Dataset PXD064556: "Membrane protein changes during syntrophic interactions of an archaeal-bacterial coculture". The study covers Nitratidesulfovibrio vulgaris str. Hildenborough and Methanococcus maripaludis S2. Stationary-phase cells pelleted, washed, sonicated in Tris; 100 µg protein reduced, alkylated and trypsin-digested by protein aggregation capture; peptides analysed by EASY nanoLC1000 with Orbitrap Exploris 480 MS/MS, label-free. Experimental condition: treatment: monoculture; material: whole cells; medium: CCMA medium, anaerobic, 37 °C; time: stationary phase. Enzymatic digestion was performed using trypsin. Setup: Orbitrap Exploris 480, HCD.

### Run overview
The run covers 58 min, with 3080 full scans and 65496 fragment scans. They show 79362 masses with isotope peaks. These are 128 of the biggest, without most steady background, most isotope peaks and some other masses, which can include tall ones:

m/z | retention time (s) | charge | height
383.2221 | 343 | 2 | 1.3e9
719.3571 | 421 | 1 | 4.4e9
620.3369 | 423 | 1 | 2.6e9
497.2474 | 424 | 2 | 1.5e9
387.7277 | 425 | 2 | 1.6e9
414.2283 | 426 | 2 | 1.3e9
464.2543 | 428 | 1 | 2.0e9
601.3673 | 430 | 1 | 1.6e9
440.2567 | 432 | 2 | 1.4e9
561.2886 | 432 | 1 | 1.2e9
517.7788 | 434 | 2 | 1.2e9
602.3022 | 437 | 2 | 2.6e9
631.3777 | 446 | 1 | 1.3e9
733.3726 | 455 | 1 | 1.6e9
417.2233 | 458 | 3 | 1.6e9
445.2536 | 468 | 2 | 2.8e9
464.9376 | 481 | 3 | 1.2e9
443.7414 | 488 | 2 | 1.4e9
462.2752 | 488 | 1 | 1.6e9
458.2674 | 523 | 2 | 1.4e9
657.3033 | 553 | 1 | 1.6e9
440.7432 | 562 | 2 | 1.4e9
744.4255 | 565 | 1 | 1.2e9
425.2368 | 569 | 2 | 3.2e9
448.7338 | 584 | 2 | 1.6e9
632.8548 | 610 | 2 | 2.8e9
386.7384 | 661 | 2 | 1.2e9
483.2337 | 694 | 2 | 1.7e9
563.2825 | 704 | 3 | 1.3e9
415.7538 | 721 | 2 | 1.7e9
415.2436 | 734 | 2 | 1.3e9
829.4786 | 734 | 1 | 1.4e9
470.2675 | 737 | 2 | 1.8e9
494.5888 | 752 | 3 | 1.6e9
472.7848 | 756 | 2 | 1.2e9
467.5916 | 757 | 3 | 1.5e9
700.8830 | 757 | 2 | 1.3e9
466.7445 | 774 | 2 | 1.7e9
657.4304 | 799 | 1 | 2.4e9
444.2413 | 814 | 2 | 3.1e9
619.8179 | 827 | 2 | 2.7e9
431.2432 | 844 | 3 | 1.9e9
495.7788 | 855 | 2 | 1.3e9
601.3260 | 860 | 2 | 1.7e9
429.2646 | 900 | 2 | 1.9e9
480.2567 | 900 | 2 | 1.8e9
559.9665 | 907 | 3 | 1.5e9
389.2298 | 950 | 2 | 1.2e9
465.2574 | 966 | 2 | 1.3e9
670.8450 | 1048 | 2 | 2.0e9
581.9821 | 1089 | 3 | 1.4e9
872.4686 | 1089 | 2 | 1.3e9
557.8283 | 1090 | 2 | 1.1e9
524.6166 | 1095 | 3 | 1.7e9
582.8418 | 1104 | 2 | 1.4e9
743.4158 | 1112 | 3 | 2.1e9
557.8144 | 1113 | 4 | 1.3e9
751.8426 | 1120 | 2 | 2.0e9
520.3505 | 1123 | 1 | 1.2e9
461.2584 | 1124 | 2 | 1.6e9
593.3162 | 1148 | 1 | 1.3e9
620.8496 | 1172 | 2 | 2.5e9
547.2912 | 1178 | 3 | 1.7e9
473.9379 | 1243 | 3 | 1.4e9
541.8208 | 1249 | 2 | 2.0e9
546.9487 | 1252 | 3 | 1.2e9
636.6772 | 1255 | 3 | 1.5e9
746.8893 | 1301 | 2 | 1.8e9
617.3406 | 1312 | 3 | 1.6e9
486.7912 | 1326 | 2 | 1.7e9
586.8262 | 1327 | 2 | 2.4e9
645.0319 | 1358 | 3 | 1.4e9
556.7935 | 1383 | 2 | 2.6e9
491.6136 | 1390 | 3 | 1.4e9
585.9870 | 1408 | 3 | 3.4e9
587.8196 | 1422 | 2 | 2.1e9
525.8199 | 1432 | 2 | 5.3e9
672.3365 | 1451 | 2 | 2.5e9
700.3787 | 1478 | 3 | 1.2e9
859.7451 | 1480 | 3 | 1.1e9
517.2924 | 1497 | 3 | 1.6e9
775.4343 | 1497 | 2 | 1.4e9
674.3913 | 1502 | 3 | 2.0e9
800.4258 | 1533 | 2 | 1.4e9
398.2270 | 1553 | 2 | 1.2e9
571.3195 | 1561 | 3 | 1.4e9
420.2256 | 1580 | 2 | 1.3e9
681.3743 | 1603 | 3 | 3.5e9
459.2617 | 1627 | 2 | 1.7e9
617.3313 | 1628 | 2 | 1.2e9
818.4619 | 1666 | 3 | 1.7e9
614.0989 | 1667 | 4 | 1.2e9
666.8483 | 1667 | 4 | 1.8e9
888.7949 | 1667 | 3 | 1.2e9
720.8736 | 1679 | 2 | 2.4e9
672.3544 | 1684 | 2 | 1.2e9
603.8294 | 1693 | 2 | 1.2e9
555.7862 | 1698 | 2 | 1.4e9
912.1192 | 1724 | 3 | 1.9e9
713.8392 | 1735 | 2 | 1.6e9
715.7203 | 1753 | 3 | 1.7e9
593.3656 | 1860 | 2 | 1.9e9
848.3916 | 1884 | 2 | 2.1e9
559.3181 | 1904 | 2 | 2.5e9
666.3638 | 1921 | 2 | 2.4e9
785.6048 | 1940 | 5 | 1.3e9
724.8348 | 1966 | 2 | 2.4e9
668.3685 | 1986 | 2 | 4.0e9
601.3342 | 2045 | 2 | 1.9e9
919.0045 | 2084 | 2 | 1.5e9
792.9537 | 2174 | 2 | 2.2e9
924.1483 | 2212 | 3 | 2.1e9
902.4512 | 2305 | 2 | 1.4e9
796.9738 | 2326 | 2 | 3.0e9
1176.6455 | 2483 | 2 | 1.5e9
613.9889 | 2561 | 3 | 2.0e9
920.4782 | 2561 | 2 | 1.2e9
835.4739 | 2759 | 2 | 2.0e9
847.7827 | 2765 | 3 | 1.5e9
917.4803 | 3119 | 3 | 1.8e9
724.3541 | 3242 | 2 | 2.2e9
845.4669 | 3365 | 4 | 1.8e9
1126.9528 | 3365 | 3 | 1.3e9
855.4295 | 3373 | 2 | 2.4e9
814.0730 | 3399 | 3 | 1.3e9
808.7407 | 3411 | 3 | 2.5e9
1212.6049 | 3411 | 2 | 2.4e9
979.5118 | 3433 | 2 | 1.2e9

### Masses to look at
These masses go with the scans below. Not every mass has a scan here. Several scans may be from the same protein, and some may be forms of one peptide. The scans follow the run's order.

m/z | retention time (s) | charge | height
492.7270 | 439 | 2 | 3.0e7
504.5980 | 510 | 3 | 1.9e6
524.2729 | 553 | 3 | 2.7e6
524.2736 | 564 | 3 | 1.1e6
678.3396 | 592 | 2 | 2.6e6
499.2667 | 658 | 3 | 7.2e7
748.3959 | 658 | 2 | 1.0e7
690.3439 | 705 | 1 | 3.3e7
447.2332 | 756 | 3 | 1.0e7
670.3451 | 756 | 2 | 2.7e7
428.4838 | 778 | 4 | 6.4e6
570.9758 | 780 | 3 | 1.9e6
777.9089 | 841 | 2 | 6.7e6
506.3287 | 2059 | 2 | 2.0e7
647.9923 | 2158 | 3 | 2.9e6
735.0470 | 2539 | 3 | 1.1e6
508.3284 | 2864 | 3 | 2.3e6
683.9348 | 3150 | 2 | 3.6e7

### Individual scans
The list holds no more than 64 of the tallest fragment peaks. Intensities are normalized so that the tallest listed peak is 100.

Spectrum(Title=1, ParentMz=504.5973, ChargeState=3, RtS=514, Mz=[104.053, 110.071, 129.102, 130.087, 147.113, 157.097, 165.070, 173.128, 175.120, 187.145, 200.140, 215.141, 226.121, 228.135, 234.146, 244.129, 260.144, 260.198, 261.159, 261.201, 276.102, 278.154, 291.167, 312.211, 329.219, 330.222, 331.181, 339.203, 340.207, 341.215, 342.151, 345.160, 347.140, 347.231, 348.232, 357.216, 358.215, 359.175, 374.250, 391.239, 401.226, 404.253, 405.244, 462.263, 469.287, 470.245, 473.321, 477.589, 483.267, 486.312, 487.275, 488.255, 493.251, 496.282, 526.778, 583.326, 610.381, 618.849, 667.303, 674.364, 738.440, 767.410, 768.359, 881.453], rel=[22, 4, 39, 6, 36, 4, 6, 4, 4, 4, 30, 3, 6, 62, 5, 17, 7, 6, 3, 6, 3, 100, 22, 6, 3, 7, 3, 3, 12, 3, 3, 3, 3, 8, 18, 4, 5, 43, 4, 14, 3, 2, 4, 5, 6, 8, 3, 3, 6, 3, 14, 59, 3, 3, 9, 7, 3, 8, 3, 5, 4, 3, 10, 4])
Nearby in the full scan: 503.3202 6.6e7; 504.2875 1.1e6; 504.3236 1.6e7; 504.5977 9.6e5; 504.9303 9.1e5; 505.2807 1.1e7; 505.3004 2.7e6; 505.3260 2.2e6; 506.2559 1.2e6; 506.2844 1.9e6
Ranking:
#1 M[Oxidation]QALENAGAHVAKR	probable
Protein: Succinate--CoA ligase [ADP-forming] subunit alpha (sucD, A0A7J9NNU4)
Annotated peaks:
y1+	175.12
y3+	374.25
y4+	473.32
y5+	610.38
y6++	341.22
y7+	738.44
y8++	405.24
y9++	462.26
y11++	583.33
y12++	618.85
b2+	276.10
b3+	347.14
y13-NH3++	674.36
parent-CH4SO+++	483.27
immonium M	104.05
immonium H	110.07

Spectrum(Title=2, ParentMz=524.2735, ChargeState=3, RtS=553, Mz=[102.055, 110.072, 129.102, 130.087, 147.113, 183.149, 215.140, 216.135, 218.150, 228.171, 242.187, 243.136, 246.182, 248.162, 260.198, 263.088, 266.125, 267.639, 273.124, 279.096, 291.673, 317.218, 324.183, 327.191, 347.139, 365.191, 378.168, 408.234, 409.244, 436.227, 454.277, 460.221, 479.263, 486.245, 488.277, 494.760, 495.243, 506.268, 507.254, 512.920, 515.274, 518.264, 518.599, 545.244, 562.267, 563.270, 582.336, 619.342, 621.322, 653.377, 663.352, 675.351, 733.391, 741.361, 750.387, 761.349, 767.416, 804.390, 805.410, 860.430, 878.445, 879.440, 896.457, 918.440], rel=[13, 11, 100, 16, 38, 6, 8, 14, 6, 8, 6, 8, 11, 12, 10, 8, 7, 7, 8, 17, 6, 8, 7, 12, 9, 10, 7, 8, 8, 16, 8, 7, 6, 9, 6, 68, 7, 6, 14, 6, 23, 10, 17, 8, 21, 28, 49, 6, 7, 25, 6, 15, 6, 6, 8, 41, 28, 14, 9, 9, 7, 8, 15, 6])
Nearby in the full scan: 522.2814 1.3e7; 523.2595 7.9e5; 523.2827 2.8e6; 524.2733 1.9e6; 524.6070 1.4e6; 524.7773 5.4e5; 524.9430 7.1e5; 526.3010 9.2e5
Ranking:
#1 SKM[Oxidation]QALENAGAHVAK	confident
Protein: Succinate--CoA ligase [ADP-forming] subunit alpha (sucD, A0A7J9NNU4)
Annotated peaks:
y1+	147.11
y2+	218.15
y3+	317.22
y4+	454.28
y6+	582.34
y6++	291.67
y7+	653.38
y7++	327.19
y8+	767.42
y9+	896.46
b2+	216.14
b5+	562.27
b6+	675.35
b7+	804.39
b8+	918.44
b9++	495.24
y1-H2O+	129.10
y1-NH3+	130.09
y8-NH3+	750.39
y9-H2O+	878.45
y9-NH3+	879.44
y14-H2O++	733.39
b5-NH3+	545.24
b5-NH3++	273.12
parent-H2O+++	518.26
parent-NH3+++	518.60
int(LE-CO)	215.14
int(LE)	243.14
int(GAH)	266.13
int(M[Oxidation]QA)	347.14
int(GAHV)	365.19
int(M[Oxidation]QAL)	460.22
immonium E	102.06
immonium H	110.07

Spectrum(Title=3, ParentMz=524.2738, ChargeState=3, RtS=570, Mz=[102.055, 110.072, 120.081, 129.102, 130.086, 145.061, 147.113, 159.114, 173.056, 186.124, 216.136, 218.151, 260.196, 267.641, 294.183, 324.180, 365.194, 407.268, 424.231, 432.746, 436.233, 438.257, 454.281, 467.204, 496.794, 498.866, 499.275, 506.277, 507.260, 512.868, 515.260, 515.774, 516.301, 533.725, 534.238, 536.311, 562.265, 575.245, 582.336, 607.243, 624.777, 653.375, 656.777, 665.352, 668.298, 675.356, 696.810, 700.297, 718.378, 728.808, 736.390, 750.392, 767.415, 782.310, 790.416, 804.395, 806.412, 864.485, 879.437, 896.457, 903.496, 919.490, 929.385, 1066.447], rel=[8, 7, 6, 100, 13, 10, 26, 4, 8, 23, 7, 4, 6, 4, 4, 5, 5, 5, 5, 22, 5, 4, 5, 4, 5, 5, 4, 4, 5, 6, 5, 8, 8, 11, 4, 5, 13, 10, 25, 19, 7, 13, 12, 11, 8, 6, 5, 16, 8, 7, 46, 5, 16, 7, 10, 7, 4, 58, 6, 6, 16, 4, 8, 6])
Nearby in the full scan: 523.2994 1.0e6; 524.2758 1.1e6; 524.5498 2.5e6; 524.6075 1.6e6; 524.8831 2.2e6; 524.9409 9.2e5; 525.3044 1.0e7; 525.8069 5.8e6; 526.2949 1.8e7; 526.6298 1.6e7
The same precursor as scan 2 and at about the same time. The peaks in common include that scan's b7+, y1+, y2+, y4+, y6+, y7+, y8+ and y9+.
Ranking:
#1 SKM[Oxidation]QALENAGAHVAK	confident
Protein: Succinate--CoA ligase [ADP-forming] subunit alpha (sucD, A0A7J9NNU4)
Annotated peaks:
y1+	147.11
y2+	218.15
y3++	159.11
y4+	454.28
y6+	582.34
y7+	653.38
y8+	767.42
y9+	896.46
b2+	216.14
b5+	562.27
b6+	675.36
b7+	804.40
y1-H2O+	129.10
y1-NH3+	130.09
y8-NH3+	750.39
y9-NH3+	879.44
int(GAHV)	365.19
immonium E	102.06
immonium H	110.07

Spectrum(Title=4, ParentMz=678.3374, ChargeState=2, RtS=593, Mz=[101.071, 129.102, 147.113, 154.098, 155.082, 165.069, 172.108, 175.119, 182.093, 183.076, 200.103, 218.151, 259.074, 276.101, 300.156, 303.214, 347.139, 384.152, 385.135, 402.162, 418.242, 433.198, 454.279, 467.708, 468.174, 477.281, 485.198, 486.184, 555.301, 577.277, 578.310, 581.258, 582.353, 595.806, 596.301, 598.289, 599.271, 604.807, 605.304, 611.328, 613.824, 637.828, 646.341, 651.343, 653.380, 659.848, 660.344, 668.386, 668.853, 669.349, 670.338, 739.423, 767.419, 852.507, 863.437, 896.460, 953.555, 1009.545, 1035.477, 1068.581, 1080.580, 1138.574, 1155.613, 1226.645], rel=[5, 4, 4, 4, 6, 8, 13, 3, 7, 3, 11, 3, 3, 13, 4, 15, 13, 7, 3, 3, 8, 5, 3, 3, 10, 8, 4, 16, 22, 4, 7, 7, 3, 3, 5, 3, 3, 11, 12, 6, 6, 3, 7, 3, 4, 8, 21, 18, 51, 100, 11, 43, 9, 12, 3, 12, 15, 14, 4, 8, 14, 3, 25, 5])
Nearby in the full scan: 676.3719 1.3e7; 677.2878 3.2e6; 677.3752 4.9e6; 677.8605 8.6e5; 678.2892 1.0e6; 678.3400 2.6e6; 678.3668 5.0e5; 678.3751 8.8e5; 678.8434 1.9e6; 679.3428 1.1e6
Against scan 1, the neutral mass is about 156.11 Da lighter. Recurring here: that scan's b2+ and b3+. Shifted by that mass: scan 1's y5+ to 454.28 (y4+ here).
Ranking:
#1 M[Oxidation]QALENAGAHVAK	probable
Protein: Succinate--CoA ligase [ADP-forming] subunit alpha (sucD, A0A7J9NNU4)
Annotated peaks:
y1+	147.11
y2+	218.15
y4+	454.28
y7+	653.38
y8+	767.42
y9+	896.46
y10+	1009.55
y11+	1080.58
b2+	276.10
b3+	347.14
y1-H2O+	129.10
b2-NH3+	259.07
parent-CH4SO++	646.34
immonium Q	101.07

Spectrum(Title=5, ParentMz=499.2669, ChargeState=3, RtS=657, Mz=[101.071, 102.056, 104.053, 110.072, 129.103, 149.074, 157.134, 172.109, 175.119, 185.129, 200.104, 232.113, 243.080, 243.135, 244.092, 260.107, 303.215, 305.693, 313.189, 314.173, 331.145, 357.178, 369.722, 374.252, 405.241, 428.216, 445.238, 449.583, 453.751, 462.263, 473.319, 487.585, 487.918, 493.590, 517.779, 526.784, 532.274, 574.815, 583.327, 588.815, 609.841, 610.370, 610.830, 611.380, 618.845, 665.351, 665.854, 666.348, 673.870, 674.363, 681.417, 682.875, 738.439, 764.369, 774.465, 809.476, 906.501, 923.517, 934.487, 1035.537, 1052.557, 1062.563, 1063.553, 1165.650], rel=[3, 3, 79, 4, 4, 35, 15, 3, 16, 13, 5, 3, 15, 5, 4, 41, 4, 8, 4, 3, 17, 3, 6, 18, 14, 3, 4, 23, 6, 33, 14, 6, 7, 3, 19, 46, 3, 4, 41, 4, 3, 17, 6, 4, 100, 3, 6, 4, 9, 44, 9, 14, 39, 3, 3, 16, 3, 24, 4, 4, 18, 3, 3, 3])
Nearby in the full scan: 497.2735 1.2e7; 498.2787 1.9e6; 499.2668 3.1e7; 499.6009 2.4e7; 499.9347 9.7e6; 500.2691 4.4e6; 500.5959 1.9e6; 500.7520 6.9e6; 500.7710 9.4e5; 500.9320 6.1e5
Against scan 1, this peptide measures about 15.99 Da lighter. Recurring here: scan 1's y1+, y3+, y4+, y7+, y8++, y9++, y11++ and y12++. Moved by the same mass: that scan's b2+ to 260.11, b3+ to 331.15.
Ranking:
#1 MQALENAGAHVAKR	confident
Protein: Succinate--CoA ligase [ADP-forming] subunit alpha (sucD, A0A7J9NNU4)
Annotated peaks:
y1+	175.12
y2+	303.22
y3+	374.25
y4+	473.32
y5++	305.69
y6+	681.42
y7+	738.44
y7++	369.72
y8+	809.48
y8++	405.24
y9+	923.52
y9++	462.26
y10+	1052.56
y10++	526.78
y11+	1165.65
y11++	583.33
y12++	618.85
y13++	682.88
b2+	260.11
b3+	331.15
y9-NH3+	906.50
y9-NH3++	453.75
y10-NH3+	1035.54
y10-H2O++	517.78
y11-NH3++	574.82
y12-H2O++	609.84
y13-H2O++	673.87
y13-NH3++	674.36
b2-NH3+	243.08
a2+	232.11
parent-NH3+++	493.59
int(AL-CO)	157.13
int(QA-CO)	172.11
int(AL)	185.13
int(QA)	200.10
int(LE)	243.14
int(EN)	244.09
int(QAL)	313.19
int(ALE)	314.17
int(LEN)	357.18
int(ALEN)	428.22
immonium Q	101.07
immonium E	102.06
immonium M	104.05
immonium H	110.07

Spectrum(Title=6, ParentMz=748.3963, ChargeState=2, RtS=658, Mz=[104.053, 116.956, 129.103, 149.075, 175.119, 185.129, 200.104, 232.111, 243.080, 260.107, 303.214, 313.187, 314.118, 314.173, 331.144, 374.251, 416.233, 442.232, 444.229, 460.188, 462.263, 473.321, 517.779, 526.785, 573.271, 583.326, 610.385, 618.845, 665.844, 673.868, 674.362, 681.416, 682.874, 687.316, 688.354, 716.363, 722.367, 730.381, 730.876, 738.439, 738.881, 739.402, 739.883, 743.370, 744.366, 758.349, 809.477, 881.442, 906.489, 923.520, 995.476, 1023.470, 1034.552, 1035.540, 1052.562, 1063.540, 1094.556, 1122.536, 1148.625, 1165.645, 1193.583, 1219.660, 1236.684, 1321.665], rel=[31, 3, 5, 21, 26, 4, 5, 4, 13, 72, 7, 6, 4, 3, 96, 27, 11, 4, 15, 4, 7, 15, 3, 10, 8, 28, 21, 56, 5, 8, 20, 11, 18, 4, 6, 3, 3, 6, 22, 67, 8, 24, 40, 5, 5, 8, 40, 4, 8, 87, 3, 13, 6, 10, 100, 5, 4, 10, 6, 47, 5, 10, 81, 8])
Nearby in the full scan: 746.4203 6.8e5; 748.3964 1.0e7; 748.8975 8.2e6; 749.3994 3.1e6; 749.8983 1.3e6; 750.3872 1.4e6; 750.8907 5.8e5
Same neutral mass as scan 5, in a different charge state and at about the same time. The peaks in common include scan 5's y9+, y9++, y10+, y10++, y11+, y11++, y12++ and y13++.
Ranking:
#1 MQALENAGAHVAKR	confident
Protein: Succinate--CoA ligase [ADP-forming] subunit alpha (sucD, A0A7J9NNU4)
Annotated peaks:
y1+	175.12
y2+	303.21
y3+	374.25
y4+	473.32
y5+	610.39
y6+	681.42
y7+	738.44
y8+	809.48
y9+	923.52
y9++	462.26
y10+	1052.56
y10++	526.79
y11+	1165.65
y11++	583.33
y12+	1236.68
y12++	618.85
y13++	682.87
b2+	260.11
b3+	331.14
b4+	444.23
b5+	573.27
b6+	687.32
b7+	758.35
b10+	1023.47
b11+	1122.54
b12+	1193.58
b13+	1321.67
y9-NH3+	906.49
y10-H2O+	1034.55
y10-NH3+	1035.54
y10-H2O++	517.78
y11-NH3+	1148.63
y12-NH3+	1219.66
y13-H2O++	673.87
y13-NH3++	674.36
b2-NH3+	243.08
b3-NH3+	314.12
a2+	232.11
a4+	416.23
a10+	995.48
parent-NH3++	739.88
int(AL)	185.13
int(QA)	200.10
int(QAL)	313.19
int(ALE)	314.17
int(QALE)	442.23
immonium M	104.05

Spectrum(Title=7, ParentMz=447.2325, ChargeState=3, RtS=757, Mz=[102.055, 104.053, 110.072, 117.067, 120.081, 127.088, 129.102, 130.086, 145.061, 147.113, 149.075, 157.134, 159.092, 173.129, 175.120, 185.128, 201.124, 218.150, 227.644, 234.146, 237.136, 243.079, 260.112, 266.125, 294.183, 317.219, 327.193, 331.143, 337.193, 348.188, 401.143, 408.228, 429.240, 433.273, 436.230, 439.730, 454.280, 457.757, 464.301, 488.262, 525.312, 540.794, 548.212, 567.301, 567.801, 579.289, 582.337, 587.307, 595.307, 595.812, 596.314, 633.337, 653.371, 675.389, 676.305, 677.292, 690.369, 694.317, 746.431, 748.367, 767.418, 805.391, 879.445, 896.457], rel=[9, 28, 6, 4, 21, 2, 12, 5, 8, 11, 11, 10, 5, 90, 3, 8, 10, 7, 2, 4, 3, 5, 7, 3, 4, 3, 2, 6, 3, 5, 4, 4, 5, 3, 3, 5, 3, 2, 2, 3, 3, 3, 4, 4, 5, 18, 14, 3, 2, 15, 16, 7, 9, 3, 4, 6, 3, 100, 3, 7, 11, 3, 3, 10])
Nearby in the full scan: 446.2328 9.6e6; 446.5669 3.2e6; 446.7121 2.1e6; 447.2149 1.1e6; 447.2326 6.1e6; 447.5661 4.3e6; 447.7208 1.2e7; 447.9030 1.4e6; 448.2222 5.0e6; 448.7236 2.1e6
Compared with scan 4, this peptide measures about 15.98 Da lighter. The peaks in common include that scan's y1+, y2+, y4+, y7+, y8+ and y9+.
Ranking:
#1 MQALENAGAHVAK	confident
Protein: Succinate--CoA ligase [ADP-forming] subunit alpha (sucD, A0A7J9NNU4)
Annotated peaks:
y1+	147.11
y2+	218.15
y3+	317.22
y4+	454.28
y4++	227.64
y5+	525.31
y6+	582.34
y7+	653.37
y7++	327.19
y8+	767.42
y9+	896.46
y11++	540.79
b3+	331.14
y1-H2O+	129.10
y1-NH3+	130.09
y2-NH3+	201.12
y9-NH3+	879.45
y9-H2O++	439.73
y12-H2O++	595.81
y12-NH3++	596.31
b2-NH3+	243.08
int(GAH)	266.13
immonium E	102.06
immonium M	104.05
immonium H	110.07

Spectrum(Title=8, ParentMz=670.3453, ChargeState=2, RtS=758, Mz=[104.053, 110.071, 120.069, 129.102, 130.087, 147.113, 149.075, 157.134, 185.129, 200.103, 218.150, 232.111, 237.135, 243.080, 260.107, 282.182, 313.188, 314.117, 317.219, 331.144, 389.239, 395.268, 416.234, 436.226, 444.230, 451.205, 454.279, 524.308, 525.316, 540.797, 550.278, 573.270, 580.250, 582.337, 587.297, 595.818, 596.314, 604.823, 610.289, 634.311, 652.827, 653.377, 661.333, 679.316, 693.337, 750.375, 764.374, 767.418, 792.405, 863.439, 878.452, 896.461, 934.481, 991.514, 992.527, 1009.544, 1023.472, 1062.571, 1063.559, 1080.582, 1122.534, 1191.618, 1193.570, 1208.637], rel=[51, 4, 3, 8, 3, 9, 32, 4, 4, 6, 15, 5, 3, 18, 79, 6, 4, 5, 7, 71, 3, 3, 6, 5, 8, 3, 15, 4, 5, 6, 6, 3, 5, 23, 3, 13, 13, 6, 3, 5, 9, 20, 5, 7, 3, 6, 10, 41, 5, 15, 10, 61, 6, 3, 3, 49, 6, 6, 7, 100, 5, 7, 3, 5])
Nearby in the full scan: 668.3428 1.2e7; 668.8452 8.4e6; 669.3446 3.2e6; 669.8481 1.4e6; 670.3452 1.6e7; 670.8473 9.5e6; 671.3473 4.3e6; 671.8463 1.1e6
Same neutral mass as scan 7, in a different charge state and at about the same time. Shared peaks include scan 7's y3+, y4+, y5+, y6+, y7+, y8+, y9+ and y11++.
Ranking:
#1 MQALENAGAHVAK	confident
Protein: Succinate--CoA ligase [ADP-forming] subunit alpha (sucD, A0A7J9NNU4)
Annotated peaks:
y1+	147.11
y2+	218.15
y3+	317.22
y4+	454.28
y5+	525.32
y6+	582.34
y7+	653.38
y8+	767.42
y9+	896.46
y10+	1009.54
y11+	1080.58
y11++	540.80
y12+	1208.64
y12++	604.82
b2+	260.11
b3+	331.14
b4+	444.23
b5+	573.27
b10+	1023.47
b11+	1122.53
b12+	1193.57
y1-H2O+	129.10
y1-NH3+	130.09
y9-H2O+	878.45
y10-NH3+	992.53
y11-H2O+	1062.57
y11-NH3+	1063.56
y12-NH3+	1191.62
y12-H2O++	595.82
y12-NH3++	596.31
b2-NH3+	243.08
b3-NH3+	314.12
a2+	232.11
a4+	416.23
parent-H2O++	661.33
int(AL-CO)	157.13
int(AL)	185.13
int(QA)	200.10
int(HV)	237.14
int(QAL)	313.19
immonium M	104.05
immonium H	110.07

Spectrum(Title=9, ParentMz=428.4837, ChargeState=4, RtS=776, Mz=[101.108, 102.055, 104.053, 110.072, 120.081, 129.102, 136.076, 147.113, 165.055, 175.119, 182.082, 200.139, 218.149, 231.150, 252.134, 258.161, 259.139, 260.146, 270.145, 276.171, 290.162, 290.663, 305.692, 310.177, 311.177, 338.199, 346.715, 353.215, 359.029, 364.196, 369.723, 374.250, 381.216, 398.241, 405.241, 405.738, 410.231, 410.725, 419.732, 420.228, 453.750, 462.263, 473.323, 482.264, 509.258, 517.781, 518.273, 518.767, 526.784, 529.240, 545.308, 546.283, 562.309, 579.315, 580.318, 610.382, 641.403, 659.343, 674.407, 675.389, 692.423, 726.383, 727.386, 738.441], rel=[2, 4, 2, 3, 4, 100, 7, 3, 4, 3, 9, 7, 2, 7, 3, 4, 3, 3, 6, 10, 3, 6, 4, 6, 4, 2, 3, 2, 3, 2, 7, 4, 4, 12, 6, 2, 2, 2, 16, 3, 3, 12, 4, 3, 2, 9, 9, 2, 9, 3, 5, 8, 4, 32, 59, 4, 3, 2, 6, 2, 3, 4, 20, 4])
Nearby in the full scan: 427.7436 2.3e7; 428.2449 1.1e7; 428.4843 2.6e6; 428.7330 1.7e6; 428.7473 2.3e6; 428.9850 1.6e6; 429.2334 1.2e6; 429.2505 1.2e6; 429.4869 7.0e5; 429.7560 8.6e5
Relative to scan 5, this peptide measures about 215.13 Da heavier. Recurring here: that scan's y3+, y4+, y5++, y7+, y7++, y8++, y9++ and y10++.
Ranking:
#1 SKMQALENAGAHVAKR	confident
Protein: Succinate--CoA ligase [ADP-forming] subunit alpha (sucD, A0A7J9NNU4)
Annotated peaks:
y1+	175.12
y3+	374.25
y4+	473.32
y5+	610.38
y5++	305.69
y7+	738.44
y7++	369.72
y8++	405.24
y9++	462.26
y10++	526.78
b6+	659.34
y9-NH3++	453.75
y10-H2O++	517.78
y10-NH3++	518.27
b5-NH3+	529.24
immonium K	101.11
immonium E	102.06
immonium M	104.05
immonium H	110.07

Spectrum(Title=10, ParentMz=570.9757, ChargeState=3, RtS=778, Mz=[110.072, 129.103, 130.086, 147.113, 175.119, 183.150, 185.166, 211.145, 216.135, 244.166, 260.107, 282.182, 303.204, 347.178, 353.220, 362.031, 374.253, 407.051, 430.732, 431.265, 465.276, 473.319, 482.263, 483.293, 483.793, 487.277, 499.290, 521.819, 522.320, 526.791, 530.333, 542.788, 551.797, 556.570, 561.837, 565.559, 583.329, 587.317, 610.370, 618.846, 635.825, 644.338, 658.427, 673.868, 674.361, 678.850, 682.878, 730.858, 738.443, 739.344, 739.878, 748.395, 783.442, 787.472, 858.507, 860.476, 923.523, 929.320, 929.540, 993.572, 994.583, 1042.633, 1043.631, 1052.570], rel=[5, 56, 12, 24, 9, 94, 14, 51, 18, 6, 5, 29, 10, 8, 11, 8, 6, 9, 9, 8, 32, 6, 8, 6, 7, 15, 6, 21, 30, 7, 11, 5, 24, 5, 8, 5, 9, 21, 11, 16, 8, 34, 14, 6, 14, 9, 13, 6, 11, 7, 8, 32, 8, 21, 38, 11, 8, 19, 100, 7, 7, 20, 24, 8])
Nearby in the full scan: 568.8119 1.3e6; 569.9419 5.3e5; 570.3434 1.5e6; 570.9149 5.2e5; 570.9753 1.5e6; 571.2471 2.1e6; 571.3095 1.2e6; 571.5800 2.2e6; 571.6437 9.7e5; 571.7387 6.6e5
The same neutral mass as scan 9, at another charge and at about the same time. The peaks in common include scan 9's y1+, y3+, y4+, y5+, y7+ and y10++.
Ranking:
#1 SKMQALENAGAHVAKR	confident
Protein: Succinate--CoA ligase [ADP-forming] subunit alpha (sucD, A0A7J9NNU4)
Annotated peaks:
y1+	175.12
y3+	374.25
y4+	473.32
y5+	610.37
y7+	738.44
y9+	923.52
y10+	1052.57
y10++	526.79
y11++	583.33
y12++	618.85
y13++	682.88
y14++	748.40
b2+	216.14
b3+	347.18
y13-H2O++	673.87
y13-NH3++	674.36
y14-NH3++	739.88
immonium H	110.07

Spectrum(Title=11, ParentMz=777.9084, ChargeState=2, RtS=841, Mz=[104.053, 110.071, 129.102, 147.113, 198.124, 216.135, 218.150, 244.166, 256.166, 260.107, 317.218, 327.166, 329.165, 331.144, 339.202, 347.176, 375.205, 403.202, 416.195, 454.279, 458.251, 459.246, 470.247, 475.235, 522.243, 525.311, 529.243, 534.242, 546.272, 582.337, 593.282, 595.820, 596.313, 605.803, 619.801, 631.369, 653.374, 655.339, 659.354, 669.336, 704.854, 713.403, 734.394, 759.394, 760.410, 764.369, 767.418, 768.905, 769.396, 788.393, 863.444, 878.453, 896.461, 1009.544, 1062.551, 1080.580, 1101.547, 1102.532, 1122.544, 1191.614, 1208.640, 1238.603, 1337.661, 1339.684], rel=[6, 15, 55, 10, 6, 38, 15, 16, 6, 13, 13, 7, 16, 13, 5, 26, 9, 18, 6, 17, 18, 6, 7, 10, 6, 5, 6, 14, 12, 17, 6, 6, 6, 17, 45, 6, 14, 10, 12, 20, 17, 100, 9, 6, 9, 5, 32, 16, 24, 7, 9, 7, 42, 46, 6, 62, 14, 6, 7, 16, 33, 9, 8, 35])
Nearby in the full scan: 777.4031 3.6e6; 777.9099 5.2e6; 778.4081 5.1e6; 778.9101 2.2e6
Relative to scan 2, the neutral mass is about 16.00 Da lighter. The peaks in common include scan 2's y1+, y2+, y3+, y4+, y6+, y7+, y8+ and y9+. Shifted by that mass: that scan's b5+ to 546.27, b6+ to 659.35, b7+ to 788.39.
Ranking:
#1 SKMQALENAGAHVAK	confident
Protein: Succinate--CoA ligase [ADP-forming] subunit alpha (sucD, A0A7J9NNU4)
Annotated peaks:
y1+	147.11
y2+	218.15
y3+	317.22
y4+	454.28
y5+	525.31
y6+	582.34
y7+	653.37
y8+	767.42
y9+	896.46
y10+	1009.54
y11+	1080.58
y12+	1208.64
y13+	1339.68
y14++	734.39
b2+	216.14
b3+	347.18
b4+	475.24
b5+	546.27
b6+	659.35
b7+	788.39
b11+	1101.55
b12+	1238.60
b12++	619.80
b13+	1337.66
b13++	669.34
b14++	704.85
y1-H2O+	129.10
y9-H2O+	878.45
y12-NH3+	1191.61
y12-H2O++	595.82
y12-NH3++	596.31
b2-H2O+	198.12
b3-H2O+	329.17
b5-NH3+	529.24
parent-H2O++	768.91
parent-NH3++	769.40
int(MQ)	260.11
int(MQA)	331.14
immonium M	104.05
immonium H	110.07

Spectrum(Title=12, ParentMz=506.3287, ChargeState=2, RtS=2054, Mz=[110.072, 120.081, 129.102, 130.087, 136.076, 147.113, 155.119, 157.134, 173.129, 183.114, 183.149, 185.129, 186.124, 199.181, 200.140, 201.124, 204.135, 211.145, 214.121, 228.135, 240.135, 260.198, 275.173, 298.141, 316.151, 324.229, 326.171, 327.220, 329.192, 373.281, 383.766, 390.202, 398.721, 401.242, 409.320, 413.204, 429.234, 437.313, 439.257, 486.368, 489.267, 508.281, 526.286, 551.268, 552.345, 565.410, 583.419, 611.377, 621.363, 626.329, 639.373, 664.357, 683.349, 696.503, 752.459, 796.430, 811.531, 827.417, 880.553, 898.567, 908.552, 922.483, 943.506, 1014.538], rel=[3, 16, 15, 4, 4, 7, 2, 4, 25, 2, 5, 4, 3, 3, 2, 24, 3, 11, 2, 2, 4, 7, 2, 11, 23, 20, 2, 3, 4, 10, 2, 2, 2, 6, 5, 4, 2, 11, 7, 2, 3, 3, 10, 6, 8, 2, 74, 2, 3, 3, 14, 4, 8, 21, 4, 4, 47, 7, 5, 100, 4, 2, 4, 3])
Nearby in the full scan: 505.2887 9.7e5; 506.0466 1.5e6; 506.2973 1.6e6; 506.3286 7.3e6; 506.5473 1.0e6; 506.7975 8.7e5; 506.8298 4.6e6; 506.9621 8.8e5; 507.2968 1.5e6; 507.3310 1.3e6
Ranking:
#1 ISDIPLLLK	confident
Protein: Succinate--CoA ligase [ADP-forming] subunit alpha (sucD, A0A7J9NNU4)
Annotated peaks:
y1+	147.11
y2+	260.20
y3+	373.28
y4+	486.37
y5+	583.42
y6+	696.50
y7+	811.53
y8+	898.57
b2+	201.12
b3+	316.15
b4+	429.23
b5+	526.29
b6+	639.37
b7+	752.46
y1-H2O+	129.10
y1-NH3+	130.09
y8-H2O+	880.55
b2-H2O+	183.11
b3-H2O+	298.14
b5-H2O+	508.28
b6-H2O+	621.36
a2+	173.13
a4+	401.24
a6+	611.38
int(IP-CO)	183.15
int(IP)	211.15
int(IPL)	324.23
int(DIP)	326.17
int(SDIP)	413.20
int(IPLL)	437.31
int(DIPL)	439.26

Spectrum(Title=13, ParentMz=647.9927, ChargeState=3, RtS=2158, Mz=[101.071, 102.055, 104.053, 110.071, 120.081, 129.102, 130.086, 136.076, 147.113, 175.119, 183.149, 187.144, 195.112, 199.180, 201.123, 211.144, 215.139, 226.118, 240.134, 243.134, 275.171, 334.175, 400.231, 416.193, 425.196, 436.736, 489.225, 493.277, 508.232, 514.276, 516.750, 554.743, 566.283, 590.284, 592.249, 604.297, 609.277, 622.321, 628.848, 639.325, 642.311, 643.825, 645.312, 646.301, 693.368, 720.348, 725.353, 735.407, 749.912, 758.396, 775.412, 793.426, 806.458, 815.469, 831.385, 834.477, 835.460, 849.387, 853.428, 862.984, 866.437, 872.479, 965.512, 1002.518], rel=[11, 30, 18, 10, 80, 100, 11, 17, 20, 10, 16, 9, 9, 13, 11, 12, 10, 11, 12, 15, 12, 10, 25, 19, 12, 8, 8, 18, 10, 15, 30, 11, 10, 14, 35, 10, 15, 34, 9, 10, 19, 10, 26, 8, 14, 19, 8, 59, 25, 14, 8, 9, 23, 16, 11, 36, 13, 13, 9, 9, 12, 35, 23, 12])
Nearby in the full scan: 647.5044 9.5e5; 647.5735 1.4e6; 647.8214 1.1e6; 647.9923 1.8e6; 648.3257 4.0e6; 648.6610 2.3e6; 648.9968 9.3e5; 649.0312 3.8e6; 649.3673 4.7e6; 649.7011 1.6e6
Ranking: no reliable match

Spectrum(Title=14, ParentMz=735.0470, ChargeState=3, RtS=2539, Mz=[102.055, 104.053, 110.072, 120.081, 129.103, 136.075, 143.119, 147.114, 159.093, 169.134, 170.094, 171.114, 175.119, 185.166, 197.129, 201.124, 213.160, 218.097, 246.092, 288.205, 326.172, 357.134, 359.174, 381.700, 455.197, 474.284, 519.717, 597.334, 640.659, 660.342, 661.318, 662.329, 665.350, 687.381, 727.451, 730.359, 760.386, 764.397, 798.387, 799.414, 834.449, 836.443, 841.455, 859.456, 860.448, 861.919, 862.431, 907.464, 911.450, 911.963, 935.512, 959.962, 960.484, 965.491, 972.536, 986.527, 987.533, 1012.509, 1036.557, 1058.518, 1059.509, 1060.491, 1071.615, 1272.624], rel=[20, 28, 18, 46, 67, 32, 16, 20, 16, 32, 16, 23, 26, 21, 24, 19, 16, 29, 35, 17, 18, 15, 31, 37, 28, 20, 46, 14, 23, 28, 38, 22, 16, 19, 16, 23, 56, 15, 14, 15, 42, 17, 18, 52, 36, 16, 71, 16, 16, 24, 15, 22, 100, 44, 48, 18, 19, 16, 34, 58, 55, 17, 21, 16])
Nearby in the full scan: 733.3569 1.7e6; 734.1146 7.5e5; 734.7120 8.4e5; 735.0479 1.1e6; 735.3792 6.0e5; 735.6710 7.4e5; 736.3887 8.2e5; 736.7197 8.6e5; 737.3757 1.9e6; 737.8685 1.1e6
Ranking: no reliable match
Some peaks fit a peptide that may have been co-isolated: NMITGASQADAAVLVVNVDDAK [z=3] - y1+ 147.11, b2+ 246.09, b3+ 359.17, y6+ 661.32, y7+ 760.39, y8+ 859.46, y9+ 972.54

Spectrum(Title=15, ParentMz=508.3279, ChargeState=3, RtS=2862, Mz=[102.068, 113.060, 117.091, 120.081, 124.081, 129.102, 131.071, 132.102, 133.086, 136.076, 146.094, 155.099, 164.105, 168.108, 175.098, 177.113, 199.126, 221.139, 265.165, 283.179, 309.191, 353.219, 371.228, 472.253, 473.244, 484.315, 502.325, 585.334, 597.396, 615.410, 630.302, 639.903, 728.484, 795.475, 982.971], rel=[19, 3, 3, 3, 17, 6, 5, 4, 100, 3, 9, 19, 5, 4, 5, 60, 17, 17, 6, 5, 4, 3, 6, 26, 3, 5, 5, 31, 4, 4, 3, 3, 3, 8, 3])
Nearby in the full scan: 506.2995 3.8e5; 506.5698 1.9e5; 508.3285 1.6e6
Ranking:
#1 RISDIPLLLKEII	confident
Protein: Succinate--CoA ligase [ADP-forming] subunit alpha (sucD, A0A7J9NNU4)
Annotated peaks:
y1+	132.10
y4+	502.33
y5+	615.41
b4+	472.25
b5+	585.33
b7+	795.48
y4-H2O+	484.32
y5-H2O+	597.40
int(LKE-H2O)	353.22
int(LKE)	371.23

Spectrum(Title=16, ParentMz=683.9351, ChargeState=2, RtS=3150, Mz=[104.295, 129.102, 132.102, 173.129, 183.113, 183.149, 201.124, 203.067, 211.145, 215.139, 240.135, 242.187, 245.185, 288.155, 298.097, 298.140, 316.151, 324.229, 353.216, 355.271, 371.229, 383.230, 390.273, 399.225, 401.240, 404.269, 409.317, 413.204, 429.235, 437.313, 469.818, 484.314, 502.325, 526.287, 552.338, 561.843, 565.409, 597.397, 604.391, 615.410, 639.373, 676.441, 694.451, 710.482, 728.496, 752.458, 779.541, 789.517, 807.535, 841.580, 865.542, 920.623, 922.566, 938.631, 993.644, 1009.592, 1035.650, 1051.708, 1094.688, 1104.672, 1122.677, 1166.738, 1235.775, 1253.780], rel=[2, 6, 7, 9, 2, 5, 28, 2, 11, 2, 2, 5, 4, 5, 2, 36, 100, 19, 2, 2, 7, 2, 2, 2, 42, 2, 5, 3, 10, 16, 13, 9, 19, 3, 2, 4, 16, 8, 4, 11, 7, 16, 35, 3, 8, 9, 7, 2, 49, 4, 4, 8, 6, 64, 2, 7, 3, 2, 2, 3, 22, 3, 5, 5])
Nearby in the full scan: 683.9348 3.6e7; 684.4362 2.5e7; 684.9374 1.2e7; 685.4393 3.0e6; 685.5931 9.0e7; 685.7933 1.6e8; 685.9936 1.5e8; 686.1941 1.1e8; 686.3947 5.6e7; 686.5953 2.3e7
Compared with scan 15, the neutral mass is about 156.11 Da lighter. Shared peaks include scan 15's y1+, y4+ and y5+. Shifted by that mass: scan 15's b4+ to 316.15 (b3+ here), b5+ to 429.24 (b4+ here), b7+ to 639.37 (b6+ here).
Ranking:
#1 ISDIPLLLKEII	confident
Protein: Succinate--CoA ligase [ADP-forming] subunit alpha (sucD, A0A7J9NNU4)
Annotated peaks:
y1+	132.10
y2+	245.19
y4+	502.33
y5+	615.41
y6+	728.50
y7+	841.58
y8+	938.63
y8++	469.82
y9+	1051.71
y10+	1166.74
y11+	1253.78
b2+	201.12
b3+	316.15
b4+	429.24
b5+	526.29
b6+	639.37
b7+	752.46
b8+	865.54
b9+	993.64
b10+	1122.68
b10++	561.84
b11+	1235.78
y4-H2O+	484.31
y5-H2O+	597.40
y6-H2O+	710.48
y8-H2O+	920.62
b2-H2O+	183.11
b3-H2O+	298.14
b10-H2O+	1104.67
a2+	173.13
a3+	288.16
a4+	401.24
a10+	1094.69
int(IP-CO)	183.15
int(SD)	203.07
int(IP)	211.15
int(LK)	242.19
int(IPL)	324.23
int(LKE-H2O)	353.22
int(LLK)	355.27
int(LKE)	371.23
int(SDIP)	413.20
int(IPLL)	437.31
int(PLLLK)	565.41
int(PLLLKE)	694.45

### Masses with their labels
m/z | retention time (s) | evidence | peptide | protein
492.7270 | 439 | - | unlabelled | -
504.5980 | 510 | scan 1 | M[Oxidation]QALENAGAHVAKR | sucD
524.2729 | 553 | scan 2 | SKM[Oxidation]QALENAGAHVAK | sucD
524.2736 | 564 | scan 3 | SKM[Oxidation]QALENAGAHVAK | sucD
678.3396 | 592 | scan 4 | M[Oxidation]QALENAGAHVAK | sucD
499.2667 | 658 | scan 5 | MQALENAGAHVAKR | sucD
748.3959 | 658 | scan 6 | MQALENAGAHVAKR | sucD
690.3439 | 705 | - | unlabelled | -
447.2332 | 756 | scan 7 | MQALENAGAHVAK | sucD
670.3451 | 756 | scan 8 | MQALENAGAHVAK | sucD
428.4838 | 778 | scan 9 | SKMQALENAGAHVAKR | sucD
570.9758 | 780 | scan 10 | SKMQALENAGAHVAKR | sucD
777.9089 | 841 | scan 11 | SKMQALENAGAHVAK | sucD
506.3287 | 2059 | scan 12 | ISDIPLLLK | sucD
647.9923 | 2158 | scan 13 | unlabelled | -
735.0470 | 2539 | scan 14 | unlabelled | -
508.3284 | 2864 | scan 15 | RISDIPLLLKEII | sucD
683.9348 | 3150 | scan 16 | ISDIPLLLKEII | sucD

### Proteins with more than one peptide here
- Scans 1, 2, 3, 4, 5, 6, 7, 8, 9, 10, 11, 12, 15 and 16: 7 peptides of Succinate--CoA ligase [ADP-forming] subunit alpha (sucD, A0A7J9NNU4). These scans cover residues 260-287 of its 287 residues.